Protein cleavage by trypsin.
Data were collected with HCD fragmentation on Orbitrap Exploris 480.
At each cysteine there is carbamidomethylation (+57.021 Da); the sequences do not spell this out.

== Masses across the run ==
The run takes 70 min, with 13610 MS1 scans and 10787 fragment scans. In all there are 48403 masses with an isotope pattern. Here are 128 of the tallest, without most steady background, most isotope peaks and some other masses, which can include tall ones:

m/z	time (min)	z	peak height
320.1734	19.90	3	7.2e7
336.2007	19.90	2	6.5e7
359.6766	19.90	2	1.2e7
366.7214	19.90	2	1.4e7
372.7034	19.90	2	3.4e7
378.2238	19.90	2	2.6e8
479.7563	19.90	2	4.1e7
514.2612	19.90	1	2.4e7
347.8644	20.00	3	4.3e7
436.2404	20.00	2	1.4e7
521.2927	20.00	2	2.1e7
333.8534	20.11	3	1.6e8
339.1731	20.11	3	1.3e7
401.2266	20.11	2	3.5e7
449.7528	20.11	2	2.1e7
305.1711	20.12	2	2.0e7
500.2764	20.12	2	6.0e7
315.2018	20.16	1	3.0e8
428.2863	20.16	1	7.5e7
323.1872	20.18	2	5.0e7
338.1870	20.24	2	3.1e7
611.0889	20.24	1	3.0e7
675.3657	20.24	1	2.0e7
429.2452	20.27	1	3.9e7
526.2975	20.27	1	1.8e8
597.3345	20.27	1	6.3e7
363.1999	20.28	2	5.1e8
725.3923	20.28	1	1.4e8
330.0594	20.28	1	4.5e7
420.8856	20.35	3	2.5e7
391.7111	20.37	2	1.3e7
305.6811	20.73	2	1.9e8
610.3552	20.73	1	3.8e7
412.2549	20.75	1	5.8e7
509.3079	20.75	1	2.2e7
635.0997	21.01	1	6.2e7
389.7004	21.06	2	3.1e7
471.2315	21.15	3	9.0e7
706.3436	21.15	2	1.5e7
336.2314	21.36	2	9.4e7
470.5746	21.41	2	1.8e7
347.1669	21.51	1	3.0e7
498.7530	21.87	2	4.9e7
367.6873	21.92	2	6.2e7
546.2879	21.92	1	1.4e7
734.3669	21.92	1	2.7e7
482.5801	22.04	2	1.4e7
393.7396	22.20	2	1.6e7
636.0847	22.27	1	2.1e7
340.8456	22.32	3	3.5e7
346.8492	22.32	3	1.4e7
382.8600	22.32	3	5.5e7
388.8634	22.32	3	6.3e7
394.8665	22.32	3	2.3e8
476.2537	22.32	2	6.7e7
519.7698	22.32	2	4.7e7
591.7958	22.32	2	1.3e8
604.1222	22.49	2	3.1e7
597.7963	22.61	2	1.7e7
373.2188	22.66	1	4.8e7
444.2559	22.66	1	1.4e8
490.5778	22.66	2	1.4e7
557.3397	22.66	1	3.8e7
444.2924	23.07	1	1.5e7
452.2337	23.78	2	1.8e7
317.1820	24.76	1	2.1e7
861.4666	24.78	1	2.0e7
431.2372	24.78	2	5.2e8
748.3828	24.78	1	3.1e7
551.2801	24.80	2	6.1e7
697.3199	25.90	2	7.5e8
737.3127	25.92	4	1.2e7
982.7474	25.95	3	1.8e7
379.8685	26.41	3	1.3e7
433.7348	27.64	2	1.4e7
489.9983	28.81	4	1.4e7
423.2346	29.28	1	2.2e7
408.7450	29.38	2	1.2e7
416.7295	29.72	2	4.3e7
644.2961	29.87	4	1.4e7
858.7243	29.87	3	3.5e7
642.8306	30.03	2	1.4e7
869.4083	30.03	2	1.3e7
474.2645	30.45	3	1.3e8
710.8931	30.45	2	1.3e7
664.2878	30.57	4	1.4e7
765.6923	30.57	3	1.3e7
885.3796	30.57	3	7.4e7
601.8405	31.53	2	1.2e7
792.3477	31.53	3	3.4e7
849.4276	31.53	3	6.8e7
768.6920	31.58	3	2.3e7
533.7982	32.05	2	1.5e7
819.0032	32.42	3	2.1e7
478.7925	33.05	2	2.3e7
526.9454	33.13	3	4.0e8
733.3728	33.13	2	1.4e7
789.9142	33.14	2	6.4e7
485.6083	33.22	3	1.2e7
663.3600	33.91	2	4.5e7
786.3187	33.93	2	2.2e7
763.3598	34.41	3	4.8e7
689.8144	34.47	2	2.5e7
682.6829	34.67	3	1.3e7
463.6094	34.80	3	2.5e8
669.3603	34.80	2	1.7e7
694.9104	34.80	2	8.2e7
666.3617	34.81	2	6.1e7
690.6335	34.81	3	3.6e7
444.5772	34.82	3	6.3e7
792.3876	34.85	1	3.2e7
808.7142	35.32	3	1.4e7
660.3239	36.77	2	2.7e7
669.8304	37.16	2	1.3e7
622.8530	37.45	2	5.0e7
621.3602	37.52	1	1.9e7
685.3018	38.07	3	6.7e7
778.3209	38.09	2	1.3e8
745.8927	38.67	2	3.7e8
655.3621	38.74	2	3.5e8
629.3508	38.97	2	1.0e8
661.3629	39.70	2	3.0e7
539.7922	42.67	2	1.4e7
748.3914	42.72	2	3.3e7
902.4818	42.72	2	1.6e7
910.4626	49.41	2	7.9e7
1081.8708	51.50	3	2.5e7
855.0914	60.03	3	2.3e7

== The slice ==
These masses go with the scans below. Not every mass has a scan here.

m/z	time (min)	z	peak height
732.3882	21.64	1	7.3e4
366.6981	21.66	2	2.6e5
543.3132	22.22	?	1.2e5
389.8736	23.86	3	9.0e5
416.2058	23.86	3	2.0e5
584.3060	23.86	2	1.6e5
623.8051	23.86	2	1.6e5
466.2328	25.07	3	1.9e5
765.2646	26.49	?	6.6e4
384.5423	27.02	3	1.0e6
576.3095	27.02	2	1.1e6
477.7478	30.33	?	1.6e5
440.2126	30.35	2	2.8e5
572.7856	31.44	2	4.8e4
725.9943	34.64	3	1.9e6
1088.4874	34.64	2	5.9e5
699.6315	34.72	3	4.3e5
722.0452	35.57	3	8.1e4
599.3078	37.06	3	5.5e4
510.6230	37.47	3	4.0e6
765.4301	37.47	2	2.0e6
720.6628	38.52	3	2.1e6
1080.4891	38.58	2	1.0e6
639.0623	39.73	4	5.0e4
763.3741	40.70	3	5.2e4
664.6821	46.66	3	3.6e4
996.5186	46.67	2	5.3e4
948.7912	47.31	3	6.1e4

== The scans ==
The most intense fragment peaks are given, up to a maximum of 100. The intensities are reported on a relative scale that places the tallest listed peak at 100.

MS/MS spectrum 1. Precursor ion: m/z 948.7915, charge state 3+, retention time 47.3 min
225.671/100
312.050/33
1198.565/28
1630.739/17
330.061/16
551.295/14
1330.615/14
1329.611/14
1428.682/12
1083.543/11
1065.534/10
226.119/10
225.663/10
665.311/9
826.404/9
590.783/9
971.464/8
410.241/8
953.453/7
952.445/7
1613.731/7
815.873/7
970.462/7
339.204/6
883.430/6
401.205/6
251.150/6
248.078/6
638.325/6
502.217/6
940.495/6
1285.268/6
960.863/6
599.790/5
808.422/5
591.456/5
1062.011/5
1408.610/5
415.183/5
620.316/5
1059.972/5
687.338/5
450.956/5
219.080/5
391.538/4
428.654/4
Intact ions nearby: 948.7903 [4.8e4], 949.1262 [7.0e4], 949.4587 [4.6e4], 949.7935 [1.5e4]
Candidate: HLSNVSSTGSIDMVDSPQLATLADEVSA
Confidence: 90%
Peak identities:
* 251.150 = b2
* 551.295 = b5
* 638.325 = b6
* 826.404 = b8
* 883.430 = b9
* 970.462 = b10
* 1083.543 = b11
* 1198.565 = b12
* 599.790 = b12++
* 1329.611 = b13
* 665.311 = b13++
* 1428.682 = b14
* 1630.739 = b16
* 815.873 = b16++
* 502.217 = y5-H2O
* 620.316 = b6-H2O
* 952.445 = b10-H2O
* 1065.534 = b11-H2O
* 590.783 = b12-H2O++
* 1062.011 = b21-H2O++
* 226.119 = int PQ
* 339.204 = int PQL
* 401.205 = int TLAD
* 410.241 = int PQLA
* 415.183 = int ADEV
* 953.453 = b10-H2O isotope
* 971.464 = b10 isotope
* 1330.615 = b13 isotope

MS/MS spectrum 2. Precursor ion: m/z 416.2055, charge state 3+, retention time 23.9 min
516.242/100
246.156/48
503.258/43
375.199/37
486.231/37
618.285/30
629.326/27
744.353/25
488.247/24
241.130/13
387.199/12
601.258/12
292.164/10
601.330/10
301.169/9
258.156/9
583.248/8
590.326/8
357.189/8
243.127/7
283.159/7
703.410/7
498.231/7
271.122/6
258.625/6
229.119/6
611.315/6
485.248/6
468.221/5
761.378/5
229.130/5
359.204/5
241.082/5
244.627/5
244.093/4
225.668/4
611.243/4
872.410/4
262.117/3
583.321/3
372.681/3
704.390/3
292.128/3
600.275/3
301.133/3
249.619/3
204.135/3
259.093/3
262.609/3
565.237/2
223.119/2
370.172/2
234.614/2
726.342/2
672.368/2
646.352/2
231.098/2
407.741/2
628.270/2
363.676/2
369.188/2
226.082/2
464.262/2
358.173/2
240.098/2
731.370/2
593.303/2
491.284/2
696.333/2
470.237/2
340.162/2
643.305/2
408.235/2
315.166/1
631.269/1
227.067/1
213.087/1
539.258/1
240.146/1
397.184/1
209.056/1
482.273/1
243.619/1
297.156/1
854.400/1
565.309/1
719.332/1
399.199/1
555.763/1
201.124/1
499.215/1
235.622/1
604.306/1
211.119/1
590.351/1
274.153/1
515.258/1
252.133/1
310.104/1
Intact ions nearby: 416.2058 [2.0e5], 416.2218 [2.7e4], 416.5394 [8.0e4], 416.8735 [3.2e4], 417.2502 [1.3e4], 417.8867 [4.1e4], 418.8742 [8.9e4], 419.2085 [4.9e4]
Candidate: TREELDQEAR
Confidence: 99%
Peak identities:
* 246.156 = y2
* 375.199 = y3
* 503.258 = y4
* 252.133 = y4++
* 618.285 = y5
* 731.370 = y6
* 258.156 = b2
* 387.199 = b3
* 516.242 = b4
* 258.625 = b4++
* 629.326 = b5
* 315.166 = b5++
* 744.353 = b6
* 372.681 = b6++
* 872.410 = b7
* 229.130 = y2-NH3
* 357.189 = y3-H2O
* 358.173 = y3-NH3
* 485.248 = y4-H2O
* 486.231 = y4-NH3
* 243.127 = y4-H2O++
* 243.619 = y4-NH3++
* 600.275 = y5-H2O
* 601.258 = y5-NH3
* 301.133 = y5-NH3++
* 240.146 = b2-H2O
* 241.130 = b2-NH3
* 369.188 = b3-H2O
* 370.172 = b3-NH3
* 498.231 = b4-H2O
* 499.215 = b4-NH3
* 249.619 = b4-H2O++
* 611.315 = b5-H2O
* 726.342 = b6-H2O
* 363.676 = b6-H2O++
* 854.400 = b7-H2O
* 359.204 = a3
* 488.247 = a4
* 601.330 = a5
* 201.124 = int LD-CO
* 229.119 = int LD
* 231.098 = int EE-CO
* 241.082 = int EE-H2O
* 244.093 = int DQ
* 259.093 = int EE

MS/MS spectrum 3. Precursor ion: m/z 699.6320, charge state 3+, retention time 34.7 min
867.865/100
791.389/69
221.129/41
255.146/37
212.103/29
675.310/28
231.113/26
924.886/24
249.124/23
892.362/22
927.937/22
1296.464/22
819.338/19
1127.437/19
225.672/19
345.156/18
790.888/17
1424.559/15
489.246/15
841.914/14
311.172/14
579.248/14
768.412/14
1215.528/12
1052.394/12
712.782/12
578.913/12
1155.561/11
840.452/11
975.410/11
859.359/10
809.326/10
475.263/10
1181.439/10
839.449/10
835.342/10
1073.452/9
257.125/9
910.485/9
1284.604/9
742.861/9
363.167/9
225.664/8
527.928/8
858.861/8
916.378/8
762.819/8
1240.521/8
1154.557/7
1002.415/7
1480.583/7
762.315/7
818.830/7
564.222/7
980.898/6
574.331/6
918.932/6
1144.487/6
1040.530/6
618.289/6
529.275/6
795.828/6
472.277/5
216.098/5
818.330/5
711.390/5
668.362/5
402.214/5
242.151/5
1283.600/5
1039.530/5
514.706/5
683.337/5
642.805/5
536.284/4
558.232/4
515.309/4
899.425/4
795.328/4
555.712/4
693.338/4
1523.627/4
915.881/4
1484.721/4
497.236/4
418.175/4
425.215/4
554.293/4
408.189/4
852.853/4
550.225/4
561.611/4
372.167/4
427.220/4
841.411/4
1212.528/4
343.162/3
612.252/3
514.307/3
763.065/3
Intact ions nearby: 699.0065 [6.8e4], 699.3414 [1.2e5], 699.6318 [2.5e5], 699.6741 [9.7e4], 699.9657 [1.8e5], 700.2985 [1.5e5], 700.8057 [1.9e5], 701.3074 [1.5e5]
Candidate: FTNPNVKDECGCGESFHV
Confidence: 99%
Peak identities:
* 255.146 = y2
* 402.214 = y3
* 489.246 = y4
* 618.289 = y5
* 675.310 = y6
* 835.342 = y7
* 418.175 = y7++
* 892.362 = y8
* 1052.394 = y9
* 1181.439 = y10
* 1296.464 = y11
* 1424.559 = y12
* 712.782 = y12++
* 1523.627 = y13
* 762.315 = y13++
* 819.338 = y14++
* 867.865 = y15++
* 578.913 = y15+++
* 924.886 = y16++
* 975.410 = y17++
* 249.124 = b2
* 363.167 = b3
* 858.861 = y15-H2O++
* 859.359 = y15-NH3++
* 915.881 = y16-H2O++
* 916.378 = y16-NH3++
* 231.113 = b2-H2O
* 345.156 = b3-H2O
* 899.425 = b8-NH3
* 795.828 = b14-H2O++
* 221.129 = a2
* 212.103 = int NP
* 216.098 = int TN
* 311.172 = int PNV
* 372.167 = int SFH
* 425.215 = int NPNV
* 554.293 = int PNVKD
* 683.337 = int PNVKDE
* 579.248 = y15+++ isotope
* 762.819 = y13++ isotope

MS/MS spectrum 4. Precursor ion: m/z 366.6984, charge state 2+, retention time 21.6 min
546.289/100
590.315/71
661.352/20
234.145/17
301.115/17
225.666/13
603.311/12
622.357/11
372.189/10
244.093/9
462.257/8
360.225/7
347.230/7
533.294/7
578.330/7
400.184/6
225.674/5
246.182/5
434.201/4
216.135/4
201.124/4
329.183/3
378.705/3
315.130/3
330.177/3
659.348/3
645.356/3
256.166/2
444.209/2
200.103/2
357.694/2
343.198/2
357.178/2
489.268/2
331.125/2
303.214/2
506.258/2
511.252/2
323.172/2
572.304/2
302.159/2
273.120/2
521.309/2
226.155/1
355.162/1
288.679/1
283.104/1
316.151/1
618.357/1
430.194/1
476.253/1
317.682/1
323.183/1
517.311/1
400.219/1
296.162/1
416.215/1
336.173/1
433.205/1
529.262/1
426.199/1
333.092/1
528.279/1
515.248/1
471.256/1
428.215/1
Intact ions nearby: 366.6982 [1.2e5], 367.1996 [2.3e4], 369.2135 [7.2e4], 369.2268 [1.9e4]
Candidate: AAGADISK
Confidence: 99%
Peak identities:
* 234.145 = y2
* 347.230 = y3
* 462.257 = y4
* 533.294 = y5
* 590.315 = y6
* 661.352 = y7
* 200.103 = b3
* 216.135 = y2-H2O
* 572.304 = y6-H2O
* 357.694 = prec-H2O++
* 244.093 = int GAD
* 315.130 = int AGAD
* 316.151 = int DIS
* 357.178 = int GADI

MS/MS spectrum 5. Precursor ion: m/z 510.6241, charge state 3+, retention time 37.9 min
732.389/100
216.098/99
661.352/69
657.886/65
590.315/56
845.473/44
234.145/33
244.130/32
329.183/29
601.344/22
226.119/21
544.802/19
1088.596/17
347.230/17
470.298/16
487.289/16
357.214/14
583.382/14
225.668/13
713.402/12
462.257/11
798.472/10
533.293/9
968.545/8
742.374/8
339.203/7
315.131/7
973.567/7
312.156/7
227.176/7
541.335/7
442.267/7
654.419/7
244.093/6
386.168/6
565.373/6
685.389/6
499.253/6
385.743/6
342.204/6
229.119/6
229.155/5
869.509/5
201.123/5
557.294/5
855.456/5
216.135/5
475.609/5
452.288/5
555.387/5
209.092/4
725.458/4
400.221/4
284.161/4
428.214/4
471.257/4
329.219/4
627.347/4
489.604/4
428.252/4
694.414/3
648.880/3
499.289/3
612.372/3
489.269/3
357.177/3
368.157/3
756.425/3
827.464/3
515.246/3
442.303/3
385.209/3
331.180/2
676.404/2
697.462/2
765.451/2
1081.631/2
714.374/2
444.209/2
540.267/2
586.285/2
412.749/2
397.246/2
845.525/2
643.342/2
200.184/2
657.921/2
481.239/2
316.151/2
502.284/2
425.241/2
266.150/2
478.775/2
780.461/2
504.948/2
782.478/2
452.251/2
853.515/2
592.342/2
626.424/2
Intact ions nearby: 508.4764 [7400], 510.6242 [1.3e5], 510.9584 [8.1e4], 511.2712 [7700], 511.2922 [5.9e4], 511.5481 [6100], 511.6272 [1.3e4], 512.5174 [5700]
Compared with scan 4, this peptide measures about 797.47 Da heavier. Recurring here: that scan's y2, y3, y4, y5, y6 and y7.
Candidate: SQLIDKIAAGADISK
Confidence: 99%
Peak identities:
* 234.145 = y2
* 347.230 = y3
* 462.257 = y4
* 533.293 = y5
* 590.315 = y6
* 661.352 = y7
* 331.180 = y7++
* 732.389 = y8
* 845.473 = y9
* 973.567 = y10
* 487.289 = y10++
* 1088.596 = y11
* 544.802 = y11++
* 601.344 = y12++
* 657.886 = y13++
* 216.098 = b2
* 329.183 = b3
* 442.267 = b4
* 557.294 = b5
* 685.389 = b6
* 798.472 = b7
* 869.509 = b8
* 499.289 = b10++
* 216.135 = y2-H2O
* 329.219 = y3-H2O
* 643.342 = y7-H2O
* 714.374 = y8-H2O
* 827.464 = y9-H2O
* 478.775 = y10-NH3++
* 592.342 = y12-H2O++
* 648.880 = y13-H2O++
* 713.402 = y14-NH3++
* 312.156 = b3-NH3
* 425.241 = b4-NH3
* 540.267 = b5-NH3
* 780.461 = b7-H2O
* 504.948 = prec-NH3+++
* 201.123 = int IS
* 227.176 = int LI
* 229.119 = int ID
* 244.093 = int GAD
* 244.130 = int DK
* 315.131 = int AGAD
* 316.151 = int DIS
* 342.204 = int LID
* 357.177 = int GADI
* 357.214 = int IDK
* 428.252 = int DKIA
* 470.298 = int LIDK

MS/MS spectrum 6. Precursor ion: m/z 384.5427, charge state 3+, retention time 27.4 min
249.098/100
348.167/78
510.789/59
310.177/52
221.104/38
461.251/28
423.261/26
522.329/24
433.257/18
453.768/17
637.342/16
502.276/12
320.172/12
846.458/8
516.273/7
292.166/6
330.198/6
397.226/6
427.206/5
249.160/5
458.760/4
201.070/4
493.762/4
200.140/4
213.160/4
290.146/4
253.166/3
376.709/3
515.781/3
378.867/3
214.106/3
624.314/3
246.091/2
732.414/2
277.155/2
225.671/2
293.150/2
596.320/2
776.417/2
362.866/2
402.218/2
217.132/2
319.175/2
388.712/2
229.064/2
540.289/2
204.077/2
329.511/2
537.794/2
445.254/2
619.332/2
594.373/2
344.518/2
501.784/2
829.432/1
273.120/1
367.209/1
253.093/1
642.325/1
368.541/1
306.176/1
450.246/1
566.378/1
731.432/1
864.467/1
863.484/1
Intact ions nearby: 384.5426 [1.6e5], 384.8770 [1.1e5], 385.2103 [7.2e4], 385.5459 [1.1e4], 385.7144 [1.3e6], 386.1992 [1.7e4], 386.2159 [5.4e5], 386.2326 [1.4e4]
Candidate: MNIRPLHDR
Confidence: 99%
Peak identities:
* 290.146 = y2
* 427.206 = y3
* 214.106 = y3++
* 540.289 = y4
* 637.342 = y5
* 319.175 = y5++
* 397.226 = y6++
* 453.768 = y7++
* 510.789 = y8++
* 246.091 = b2
* 273.120 = y2-NH3
* 619.332 = y5-H2O
* 776.417 = y6-NH3
* 388.712 = y6-NH3++
* 445.254 = y7-NH3++
* 501.784 = y8-H2O++
* 502.276 = y8-NH3++
* 229.064 = b2-NH3
* 378.867 = prec-NH3+++

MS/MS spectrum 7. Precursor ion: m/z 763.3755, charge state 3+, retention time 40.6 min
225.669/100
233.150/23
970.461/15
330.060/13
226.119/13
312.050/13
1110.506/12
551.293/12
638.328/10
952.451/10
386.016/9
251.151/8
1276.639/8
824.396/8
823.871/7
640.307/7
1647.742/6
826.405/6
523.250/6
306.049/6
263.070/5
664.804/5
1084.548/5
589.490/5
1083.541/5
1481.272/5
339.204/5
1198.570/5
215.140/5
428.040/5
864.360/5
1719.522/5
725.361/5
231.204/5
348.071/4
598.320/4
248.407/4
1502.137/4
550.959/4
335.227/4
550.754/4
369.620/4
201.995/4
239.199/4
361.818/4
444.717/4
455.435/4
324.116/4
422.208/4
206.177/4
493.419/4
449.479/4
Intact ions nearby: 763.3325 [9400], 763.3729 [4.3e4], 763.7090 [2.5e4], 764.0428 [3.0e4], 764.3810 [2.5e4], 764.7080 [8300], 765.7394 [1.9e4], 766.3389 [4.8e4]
Against scan 1, this peptide measures about 556.25 Da lighter. Shared peaks include scan 1's b2, b5, b6, b8, b10, b11 and b12.
Candidate: HLSNVSSTGSIDM[Oxidation]VDSPQLATL
Confidence: 90%
Peak identities:
* 233.150 = y2
* 251.151 = b2
* 551.293 = b5
* 638.328 = b6
* 725.361 = b7
* 826.405 = b8
* 970.461 = b10
* 1083.541 = b11
* 1198.570 = b12
* 823.871 = b16++
* 215.140 = y2-H2O
* 952.451 = b10-H2O
* 339.204 = int PQL
* 1084.548 = b11 isotope

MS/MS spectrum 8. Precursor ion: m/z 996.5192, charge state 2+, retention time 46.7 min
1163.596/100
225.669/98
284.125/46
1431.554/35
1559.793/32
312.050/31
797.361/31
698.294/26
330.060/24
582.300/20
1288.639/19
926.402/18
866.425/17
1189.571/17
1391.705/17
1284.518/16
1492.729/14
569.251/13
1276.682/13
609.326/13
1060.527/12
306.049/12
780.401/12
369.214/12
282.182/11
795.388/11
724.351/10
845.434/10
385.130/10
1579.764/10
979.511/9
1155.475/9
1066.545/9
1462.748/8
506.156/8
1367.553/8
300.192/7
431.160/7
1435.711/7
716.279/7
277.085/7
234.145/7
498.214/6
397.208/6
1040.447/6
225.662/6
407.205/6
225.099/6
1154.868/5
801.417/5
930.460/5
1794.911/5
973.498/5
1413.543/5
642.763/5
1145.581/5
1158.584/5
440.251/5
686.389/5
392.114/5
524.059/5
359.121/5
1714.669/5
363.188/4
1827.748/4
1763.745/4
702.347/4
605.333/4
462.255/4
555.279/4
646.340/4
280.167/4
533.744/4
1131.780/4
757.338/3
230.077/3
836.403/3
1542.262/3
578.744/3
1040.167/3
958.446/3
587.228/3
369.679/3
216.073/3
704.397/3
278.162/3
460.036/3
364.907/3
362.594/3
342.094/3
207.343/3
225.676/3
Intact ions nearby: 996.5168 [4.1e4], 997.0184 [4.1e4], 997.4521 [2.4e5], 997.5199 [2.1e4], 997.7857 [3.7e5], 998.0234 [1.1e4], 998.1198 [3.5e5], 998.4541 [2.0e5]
Candidate: VVTLSGFVESQAQAEEAVK
Confidence: 90%
Peak identities:
* 646.340 = y6
* 845.434 = y8
* 973.498 = y9
* 1060.527 = y10
* 1189.571 = y11
* 1288.639 = y12
* 1435.711 = y13
* 1492.729 = y14
* 1579.764 = y15
* 300.192 = b3
* 704.397 = b7
* 282.182 = b3-H2O
* 686.389 = b7-H2O

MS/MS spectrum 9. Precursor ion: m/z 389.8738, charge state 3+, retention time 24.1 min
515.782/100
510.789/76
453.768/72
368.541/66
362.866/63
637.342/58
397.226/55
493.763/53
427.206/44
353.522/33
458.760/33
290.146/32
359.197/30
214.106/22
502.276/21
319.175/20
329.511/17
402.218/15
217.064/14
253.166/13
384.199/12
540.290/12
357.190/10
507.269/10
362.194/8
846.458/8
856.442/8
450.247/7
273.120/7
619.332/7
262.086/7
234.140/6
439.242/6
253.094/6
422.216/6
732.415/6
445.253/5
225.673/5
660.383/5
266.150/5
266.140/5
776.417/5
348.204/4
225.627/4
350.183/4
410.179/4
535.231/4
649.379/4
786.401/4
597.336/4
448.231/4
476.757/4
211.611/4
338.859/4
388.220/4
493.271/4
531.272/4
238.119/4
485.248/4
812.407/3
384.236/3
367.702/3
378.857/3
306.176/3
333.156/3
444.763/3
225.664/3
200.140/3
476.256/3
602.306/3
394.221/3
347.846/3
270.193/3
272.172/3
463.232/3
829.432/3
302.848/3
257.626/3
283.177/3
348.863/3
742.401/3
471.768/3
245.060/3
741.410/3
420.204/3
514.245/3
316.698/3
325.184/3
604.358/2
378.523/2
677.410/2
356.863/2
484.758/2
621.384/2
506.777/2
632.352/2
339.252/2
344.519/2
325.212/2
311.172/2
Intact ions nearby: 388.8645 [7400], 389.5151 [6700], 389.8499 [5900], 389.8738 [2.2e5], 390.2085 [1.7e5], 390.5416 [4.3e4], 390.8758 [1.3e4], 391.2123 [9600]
Relative to scan 6, this peptide measures about 15.99 Da heavier. Recurring here: scan 6's y3, y3++, y4, y5, y5++, y6++, y7++ and y8++. Moved by the same mass: that scan's b2 to 262.086.
Candidate: M[Oxidation]NIRPLHDR
Confidence: 99%
Peak identities:
* 290.146 = y2
* 427.206 = y3
* 214.106 = y3++
* 540.290 = y4
* 637.342 = y5
* 319.175 = y5++
* 397.226 = y6++
* 453.768 = y7++
* 302.848 = y7+++
* 510.789 = y8++
* 262.086 = b2
* 531.272 = b4
* 266.140 = b4++
* 741.410 = b6
* 273.120 = y2-NH3
* 410.179 = y3-NH3
* 619.332 = y5-H2O
* 776.417 = y6-NH3
* 388.220 = y6-H2O++
* 444.763 = y7-H2O++
* 445.253 = y7-NH3++
* 502.276 = y8-NH3++
* 245.060 = b2-NH3
* 311.172 = b3-CH4SO
* 514.245 = b4-NH3
* 257.626 = b4-NH3++
* 677.410 = b6-CH4SO
* 368.541 = prec-CH4SO+++
* 384.199 = prec-NH3+++
* 253.094 = int HD
* 270.193 = int IR
* 348.204 = int PLH
* 384.236 = int NIR
* 463.232 = int PLHD

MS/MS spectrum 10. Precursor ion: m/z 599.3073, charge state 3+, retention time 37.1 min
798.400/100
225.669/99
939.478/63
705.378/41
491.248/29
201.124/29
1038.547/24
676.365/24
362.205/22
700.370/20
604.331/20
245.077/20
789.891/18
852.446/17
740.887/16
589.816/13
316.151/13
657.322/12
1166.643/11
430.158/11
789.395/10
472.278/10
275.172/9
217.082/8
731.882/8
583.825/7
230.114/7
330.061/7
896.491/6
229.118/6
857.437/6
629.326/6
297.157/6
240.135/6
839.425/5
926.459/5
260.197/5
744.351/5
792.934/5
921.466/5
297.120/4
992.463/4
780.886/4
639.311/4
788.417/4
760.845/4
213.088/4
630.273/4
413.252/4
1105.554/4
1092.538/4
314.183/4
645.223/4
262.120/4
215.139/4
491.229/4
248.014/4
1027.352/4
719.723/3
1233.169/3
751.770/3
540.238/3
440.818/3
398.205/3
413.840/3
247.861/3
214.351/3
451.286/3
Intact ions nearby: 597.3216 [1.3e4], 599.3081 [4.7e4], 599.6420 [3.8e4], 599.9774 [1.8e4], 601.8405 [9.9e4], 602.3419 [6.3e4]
Candidate: SLDEGQKVSFTIESGAK
Confidence: 99%
Peak identities:
* 275.172 = y3
* 362.205 = y4
* 491.248 = y5
* 604.331 = y6
* 705.378 = y7
* 852.446 = y8
* 939.478 = y9
* 1038.547 = y10
* 1166.643 = y11
* 583.825 = y11++
* 676.365 = y13++
* 740.887 = y14++
* 798.400 = y15++
* 201.124 = b2
* 316.151 = b3
* 630.273 = b6
* 857.437 = b8
* 789.891 = b15++
* 921.466 = y9-H2O
* 731.882 = y14-H2O++
* 789.395 = y15-H2O++
* 839.425 = b8-H2O
* 926.459 = b9-H2O
* 780.886 = b15-H2O++
* 215.139 = int TI
* 217.082 = int ES
* 229.118 = int LD
* 245.077 = int DE
* 314.183 = int GQK
* 413.252 = int GQKV
* 430.158 = int DEGQ

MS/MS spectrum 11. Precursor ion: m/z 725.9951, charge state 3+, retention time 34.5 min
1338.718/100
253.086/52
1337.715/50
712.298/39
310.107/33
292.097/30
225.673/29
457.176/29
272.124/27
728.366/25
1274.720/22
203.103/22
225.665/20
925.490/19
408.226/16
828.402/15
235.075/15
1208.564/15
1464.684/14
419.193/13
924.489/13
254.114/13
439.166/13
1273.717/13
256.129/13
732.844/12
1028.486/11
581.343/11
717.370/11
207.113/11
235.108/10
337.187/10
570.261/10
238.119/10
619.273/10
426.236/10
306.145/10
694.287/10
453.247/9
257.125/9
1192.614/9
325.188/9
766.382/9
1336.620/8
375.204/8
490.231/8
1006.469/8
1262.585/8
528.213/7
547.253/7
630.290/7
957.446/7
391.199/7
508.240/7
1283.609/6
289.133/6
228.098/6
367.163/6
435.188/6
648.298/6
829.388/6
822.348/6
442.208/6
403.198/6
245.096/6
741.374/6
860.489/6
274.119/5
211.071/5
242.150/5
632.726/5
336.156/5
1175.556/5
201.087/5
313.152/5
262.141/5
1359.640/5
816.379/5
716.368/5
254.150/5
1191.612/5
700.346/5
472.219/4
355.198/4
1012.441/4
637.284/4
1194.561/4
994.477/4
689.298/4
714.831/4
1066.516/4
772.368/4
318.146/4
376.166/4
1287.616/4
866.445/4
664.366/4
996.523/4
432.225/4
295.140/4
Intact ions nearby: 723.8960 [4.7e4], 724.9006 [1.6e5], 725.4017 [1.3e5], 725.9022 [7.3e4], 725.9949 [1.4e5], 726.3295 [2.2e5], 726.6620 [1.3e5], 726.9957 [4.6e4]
Candidate: TTSFAESCKPVQQPSAFGSM[Oxidation]
Confidence: 99%
Peak identities:
* 253.086 = y2
* 310.107 = y3
* 457.176 = y4
* 528.213 = y5
* 712.298 = y7
* 203.103 = b2
* 508.240 = b5
* 637.284 = b6
* 1012.441 = b9
* 1208.564 = b11
* 1336.620 = b12
* 1464.684 = b13
* 732.844 = b13++
* 235.075 = y2-H2O
* 292.097 = y3-H2O
* 439.166 = y4-H2O
* 648.298 = y7-CH4SO
* 694.287 = y7-H2O
* 822.348 = y8-H2O
* 272.124 = b3-H2O
* 419.193 = b4-H2O
* 490.231 = b5-H2O
* 619.273 = b6-H2O
* 772.368 = b14-H2O++
* 816.379 = b15-NH3++
* 262.141 = a3
* 238.119 = int PSA-H2O
* 256.129 = int PSA
* 295.140 = int QPS-H2O
* 306.145 = int SFA
* 313.152 = int QPS
* 318.146 = int TSF-H2O
* 325.188 = int PVQ
* 336.156 = int TSF
* 376.166 = int SCK
* 403.198 = int PSAF
* 435.188 = int SFAE
* 453.247 = int PVQQ
* 547.253 = int PSAFGS

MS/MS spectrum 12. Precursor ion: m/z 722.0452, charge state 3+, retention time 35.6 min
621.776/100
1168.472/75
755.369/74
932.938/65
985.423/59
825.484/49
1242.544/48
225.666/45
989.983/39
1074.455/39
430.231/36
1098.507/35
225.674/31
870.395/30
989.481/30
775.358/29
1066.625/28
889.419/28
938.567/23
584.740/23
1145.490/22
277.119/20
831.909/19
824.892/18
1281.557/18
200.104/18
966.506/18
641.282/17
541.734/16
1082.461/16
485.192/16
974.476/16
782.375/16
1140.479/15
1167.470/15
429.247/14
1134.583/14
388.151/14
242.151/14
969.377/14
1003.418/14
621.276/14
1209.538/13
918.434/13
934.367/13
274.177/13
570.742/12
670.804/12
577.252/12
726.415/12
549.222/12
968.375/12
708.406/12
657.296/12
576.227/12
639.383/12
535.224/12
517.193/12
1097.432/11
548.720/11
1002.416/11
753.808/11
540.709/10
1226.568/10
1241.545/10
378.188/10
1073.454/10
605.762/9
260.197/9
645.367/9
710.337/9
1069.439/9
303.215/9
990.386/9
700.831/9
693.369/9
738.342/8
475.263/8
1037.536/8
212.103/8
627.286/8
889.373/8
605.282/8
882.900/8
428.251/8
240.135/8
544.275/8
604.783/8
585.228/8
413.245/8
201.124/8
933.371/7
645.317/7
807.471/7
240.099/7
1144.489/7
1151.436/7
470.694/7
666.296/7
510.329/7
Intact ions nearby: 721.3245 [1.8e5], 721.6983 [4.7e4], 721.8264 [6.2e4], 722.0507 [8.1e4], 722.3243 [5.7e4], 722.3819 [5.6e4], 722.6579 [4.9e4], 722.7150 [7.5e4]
Candidate: TKAQPISVIQIDDPNNPGEK
Confidence: 99%
Peak identities:
* 430.231 = y4
* 544.275 = y5
* 755.369 = y7
* 378.188 = y7++
* 870.395 = y8
* 985.423 = y9
* 1098.507 = y10
* 1226.568 = y11
* 429.247 = b4
* 639.383 = b6
* 726.415 = b7
* 825.484 = b8
* 413.245 = b8++
* 938.567 = b9
* 1066.625 = b10
* 738.342 = y7-NH3
* 1209.538 = y11-NH3
* 604.783 = y11-H2O++
* 708.406 = b7-H2O
* 807.471 = b8-H2O
* 428.251 = int SVIQ
* 510.329 = int PISVI
* 605.282 = y11-H2O++ isotope

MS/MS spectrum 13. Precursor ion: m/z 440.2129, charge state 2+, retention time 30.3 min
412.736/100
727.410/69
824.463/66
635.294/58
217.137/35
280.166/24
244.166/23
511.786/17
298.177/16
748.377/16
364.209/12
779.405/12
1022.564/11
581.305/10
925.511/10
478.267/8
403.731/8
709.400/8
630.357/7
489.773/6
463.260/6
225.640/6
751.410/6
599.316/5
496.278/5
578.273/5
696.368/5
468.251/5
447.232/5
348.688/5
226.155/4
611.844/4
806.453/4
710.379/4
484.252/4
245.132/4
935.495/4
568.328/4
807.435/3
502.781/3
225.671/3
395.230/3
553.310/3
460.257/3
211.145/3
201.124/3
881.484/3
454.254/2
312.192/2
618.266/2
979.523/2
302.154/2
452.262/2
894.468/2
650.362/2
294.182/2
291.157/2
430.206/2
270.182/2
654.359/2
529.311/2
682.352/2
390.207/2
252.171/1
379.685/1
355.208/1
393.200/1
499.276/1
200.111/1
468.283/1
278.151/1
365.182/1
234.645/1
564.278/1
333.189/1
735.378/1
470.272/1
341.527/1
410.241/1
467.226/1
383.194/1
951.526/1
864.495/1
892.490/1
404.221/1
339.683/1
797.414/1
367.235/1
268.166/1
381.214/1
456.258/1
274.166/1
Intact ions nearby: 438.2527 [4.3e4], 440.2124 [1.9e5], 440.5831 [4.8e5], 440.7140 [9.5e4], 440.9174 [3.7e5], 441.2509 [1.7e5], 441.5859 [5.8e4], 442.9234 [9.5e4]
Candidate: MLGMNSAR
Confidence: 85%
Peak identities:
* 333.189 = y3
* 447.232 = y4
* 578.273 = y5
* 635.294 = y6
* 748.377 = y7
* 245.132 = b2
* 302.154 = b3
* 430.206 = y4-NH3
* 618.266 = y6-NH3
* 217.137 = a2

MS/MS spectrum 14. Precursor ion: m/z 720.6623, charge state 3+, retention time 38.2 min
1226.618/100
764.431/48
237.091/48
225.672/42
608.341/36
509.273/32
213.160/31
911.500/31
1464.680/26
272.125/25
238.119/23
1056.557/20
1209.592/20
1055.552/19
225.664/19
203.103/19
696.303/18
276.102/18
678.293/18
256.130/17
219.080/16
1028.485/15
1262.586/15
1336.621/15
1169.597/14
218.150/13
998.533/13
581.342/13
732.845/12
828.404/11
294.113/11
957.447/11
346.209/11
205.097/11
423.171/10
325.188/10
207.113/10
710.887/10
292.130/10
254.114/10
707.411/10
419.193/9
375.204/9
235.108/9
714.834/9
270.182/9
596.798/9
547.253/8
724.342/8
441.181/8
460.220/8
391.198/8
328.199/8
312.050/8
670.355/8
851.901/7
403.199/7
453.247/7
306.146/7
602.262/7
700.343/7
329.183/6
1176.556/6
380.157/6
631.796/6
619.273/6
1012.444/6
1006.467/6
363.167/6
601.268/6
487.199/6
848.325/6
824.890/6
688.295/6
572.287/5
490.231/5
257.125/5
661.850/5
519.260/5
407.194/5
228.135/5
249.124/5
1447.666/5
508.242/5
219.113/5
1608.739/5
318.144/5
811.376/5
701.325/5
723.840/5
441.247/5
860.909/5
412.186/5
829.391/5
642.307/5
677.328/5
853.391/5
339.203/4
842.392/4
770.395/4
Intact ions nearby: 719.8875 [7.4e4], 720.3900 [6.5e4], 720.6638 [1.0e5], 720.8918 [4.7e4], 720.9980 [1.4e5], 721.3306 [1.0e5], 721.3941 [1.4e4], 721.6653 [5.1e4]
Compared with scan 11, this peptide measures about 16.00 Da lighter. Recurring here: scan 11's b2, b5, b9, b12, b13 and b13++. Shifted by that mass: that scan's y2 to 237.091, y3 to 294.113, y4 to 441.181, y7 to 696.303.
Candidate: TTSFAESCKPVQQPSAFGSM
Confidence: 90%
Peak identities:
* 237.091 = y2
* 294.113 = y3
* 441.181 = y4
* 696.303 = y7
* 203.103 = b2
* 508.242 = b5
* 1012.444 = b9
* 1336.621 = b12
* 1464.680 = b13
* 732.845 = b13++
* 824.890 = b15++
* 219.080 = y2-H2O
* 276.102 = y3-H2O
* 423.171 = y4-H2O
* 678.293 = y7-H2O
* 853.391 = y16-H2O++
* 272.125 = b3-H2O
* 419.193 = b4-H2O
* 490.231 = b5-H2O
* 619.273 = b6-H2O
* 1447.666 = b13-NH3
* 723.840 = b13-H2O++
* 851.901 = b16-NH3++
* 238.119 = int PSA-H2O
* 256.130 = int PSA
* 292.130 = int FGS
* 306.146 = int SFA
* 325.188 = int PVQ
* 363.167 = int SAFG
* 403.199 = int PSAF
* 407.194 = int TSFA
* 453.247 = int PVQQ
* 460.220 = int PSAFG
* 547.253 = int PSAFGS

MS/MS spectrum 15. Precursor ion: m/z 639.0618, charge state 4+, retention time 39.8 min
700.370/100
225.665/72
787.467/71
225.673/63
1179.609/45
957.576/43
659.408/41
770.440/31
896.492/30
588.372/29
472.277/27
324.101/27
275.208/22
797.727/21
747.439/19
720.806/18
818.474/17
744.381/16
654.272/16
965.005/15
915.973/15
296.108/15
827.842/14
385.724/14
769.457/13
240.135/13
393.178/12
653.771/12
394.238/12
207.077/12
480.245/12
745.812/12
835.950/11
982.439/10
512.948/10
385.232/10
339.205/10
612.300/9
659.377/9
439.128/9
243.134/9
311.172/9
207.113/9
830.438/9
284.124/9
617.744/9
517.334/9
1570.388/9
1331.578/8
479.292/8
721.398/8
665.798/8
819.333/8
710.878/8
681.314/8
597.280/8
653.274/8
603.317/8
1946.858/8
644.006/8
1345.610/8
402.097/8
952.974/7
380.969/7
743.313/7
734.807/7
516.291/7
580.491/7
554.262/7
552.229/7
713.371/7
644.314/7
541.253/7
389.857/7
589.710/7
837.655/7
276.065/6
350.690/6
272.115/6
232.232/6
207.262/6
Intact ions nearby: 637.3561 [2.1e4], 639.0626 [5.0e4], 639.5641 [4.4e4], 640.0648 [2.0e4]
Candidate: YCDSVVCHINGYQGIQAALEKK
Confidence: 99%
Peak identities:
* 275.208 = y2
* 517.334 = y4
* 588.372 = y5
* 659.408 = y6
* 787.467 = y7
* 394.238 = y7++
* 957.576 = y9
* 479.292 = y9++
* 965.005 = y17++
* 324.101 = b2
* 439.128 = b3
* 653.274 = b11++
* 734.807 = b12++
* 769.457 = y7-H2O
* 770.440 = y7-NH3
* 385.232 = y7-H2O++
* 385.724 = y7-NH3++
* 296.108 = a2
* 653.771 = b11++ isotope
* 654.272 = b11++ 2nd isotope

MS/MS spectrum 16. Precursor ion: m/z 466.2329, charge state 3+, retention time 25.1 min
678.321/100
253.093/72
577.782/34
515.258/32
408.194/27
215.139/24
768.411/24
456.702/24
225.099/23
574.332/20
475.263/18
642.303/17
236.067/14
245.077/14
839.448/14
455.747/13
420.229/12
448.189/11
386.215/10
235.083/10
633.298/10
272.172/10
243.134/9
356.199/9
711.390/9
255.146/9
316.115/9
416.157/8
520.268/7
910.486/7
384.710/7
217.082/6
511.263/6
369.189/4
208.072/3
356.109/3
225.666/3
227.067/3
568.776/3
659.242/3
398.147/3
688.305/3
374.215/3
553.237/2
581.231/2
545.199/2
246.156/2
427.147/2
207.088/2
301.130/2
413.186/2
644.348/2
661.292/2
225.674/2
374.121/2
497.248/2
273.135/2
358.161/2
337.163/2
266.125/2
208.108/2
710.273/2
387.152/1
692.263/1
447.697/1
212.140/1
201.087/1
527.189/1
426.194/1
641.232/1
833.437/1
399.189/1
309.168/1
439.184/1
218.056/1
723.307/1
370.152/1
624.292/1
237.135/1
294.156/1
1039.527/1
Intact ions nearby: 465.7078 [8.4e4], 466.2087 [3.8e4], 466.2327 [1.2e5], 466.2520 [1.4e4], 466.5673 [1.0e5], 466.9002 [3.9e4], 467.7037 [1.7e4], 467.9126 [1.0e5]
Candidate: LEDEAAGHVTQAR
Confidence: 99%
Peak identities:
* 246.156 = y2
* 374.215 = y3
* 475.263 = y4
* 574.332 = y5
* 711.390 = y6
* 356.199 = y6++
* 768.411 = y7
* 384.710 = y7++
* 839.448 = y8
* 420.229 = y8++
* 910.486 = y9
* 455.747 = y9++
* 1039.527 = y10
* 520.268 = y10++
* 577.782 = y11++
* 642.303 = y12++
* 243.134 = b2
* 358.161 = b3
* 511.263 = y10-H2O++
* 568.776 = y11-H2O++
* 633.298 = y12-H2O++
* 215.139 = a2
* 266.125 = int AGH
* 294.156 = int GHV
* 316.115 = int DEA
* 337.163 = int AAGH
* 356.109 = int EDE-H2O
* 374.121 = int EDE
* 387.152 = int DEAA

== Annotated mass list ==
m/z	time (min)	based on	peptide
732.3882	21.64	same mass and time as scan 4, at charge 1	AAGADISK
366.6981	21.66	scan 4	AAGADISK
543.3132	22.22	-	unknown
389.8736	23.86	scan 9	M[Oxidation]NIRPLHDR
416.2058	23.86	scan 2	TREELDQEAR
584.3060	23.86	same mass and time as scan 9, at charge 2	M[Oxidation]NIRPLHDR
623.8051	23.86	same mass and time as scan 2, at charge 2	TREELDQEAR
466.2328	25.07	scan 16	LEDEAAGHVTQAR
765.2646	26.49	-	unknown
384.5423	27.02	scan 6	MNIRPLHDR
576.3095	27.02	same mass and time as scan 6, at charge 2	MNIRPLHDR
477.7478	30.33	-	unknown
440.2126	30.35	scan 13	MLGMNSAR
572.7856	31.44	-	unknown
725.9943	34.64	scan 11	TTSFAESCKPVQQPSAFGSM[Oxidation]
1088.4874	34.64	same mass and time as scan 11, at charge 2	TTSFAESCKPVQQPSAFGSM[Oxidation]
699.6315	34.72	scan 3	FTNPNVKDECGCGESFHV
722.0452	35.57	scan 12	TKAQPISVIQIDDPNNPGEK
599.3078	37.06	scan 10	SLDEGQKVSFTIESGAK
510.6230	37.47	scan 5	SQLIDKIAAGADISK
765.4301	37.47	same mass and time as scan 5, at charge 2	SQLIDKIAAGADISK
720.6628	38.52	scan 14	TTSFAESCKPVQQPSAFGSM
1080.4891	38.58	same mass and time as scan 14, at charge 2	TTSFAESCKPVQQPSAFGSM
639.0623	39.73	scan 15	YCDSVVCHINGYQGIQAALEKK
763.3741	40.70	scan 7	HLSNVSSTGSIDM[Oxidation]VDSPQLATL
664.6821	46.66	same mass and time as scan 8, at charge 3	VVTLSGFVESQAQAEEAVK
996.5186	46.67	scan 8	VVTLSGFVESQAQAEEAVK
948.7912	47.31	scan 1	HLSNVSSTGSIDMVDSPQLATLADEVSA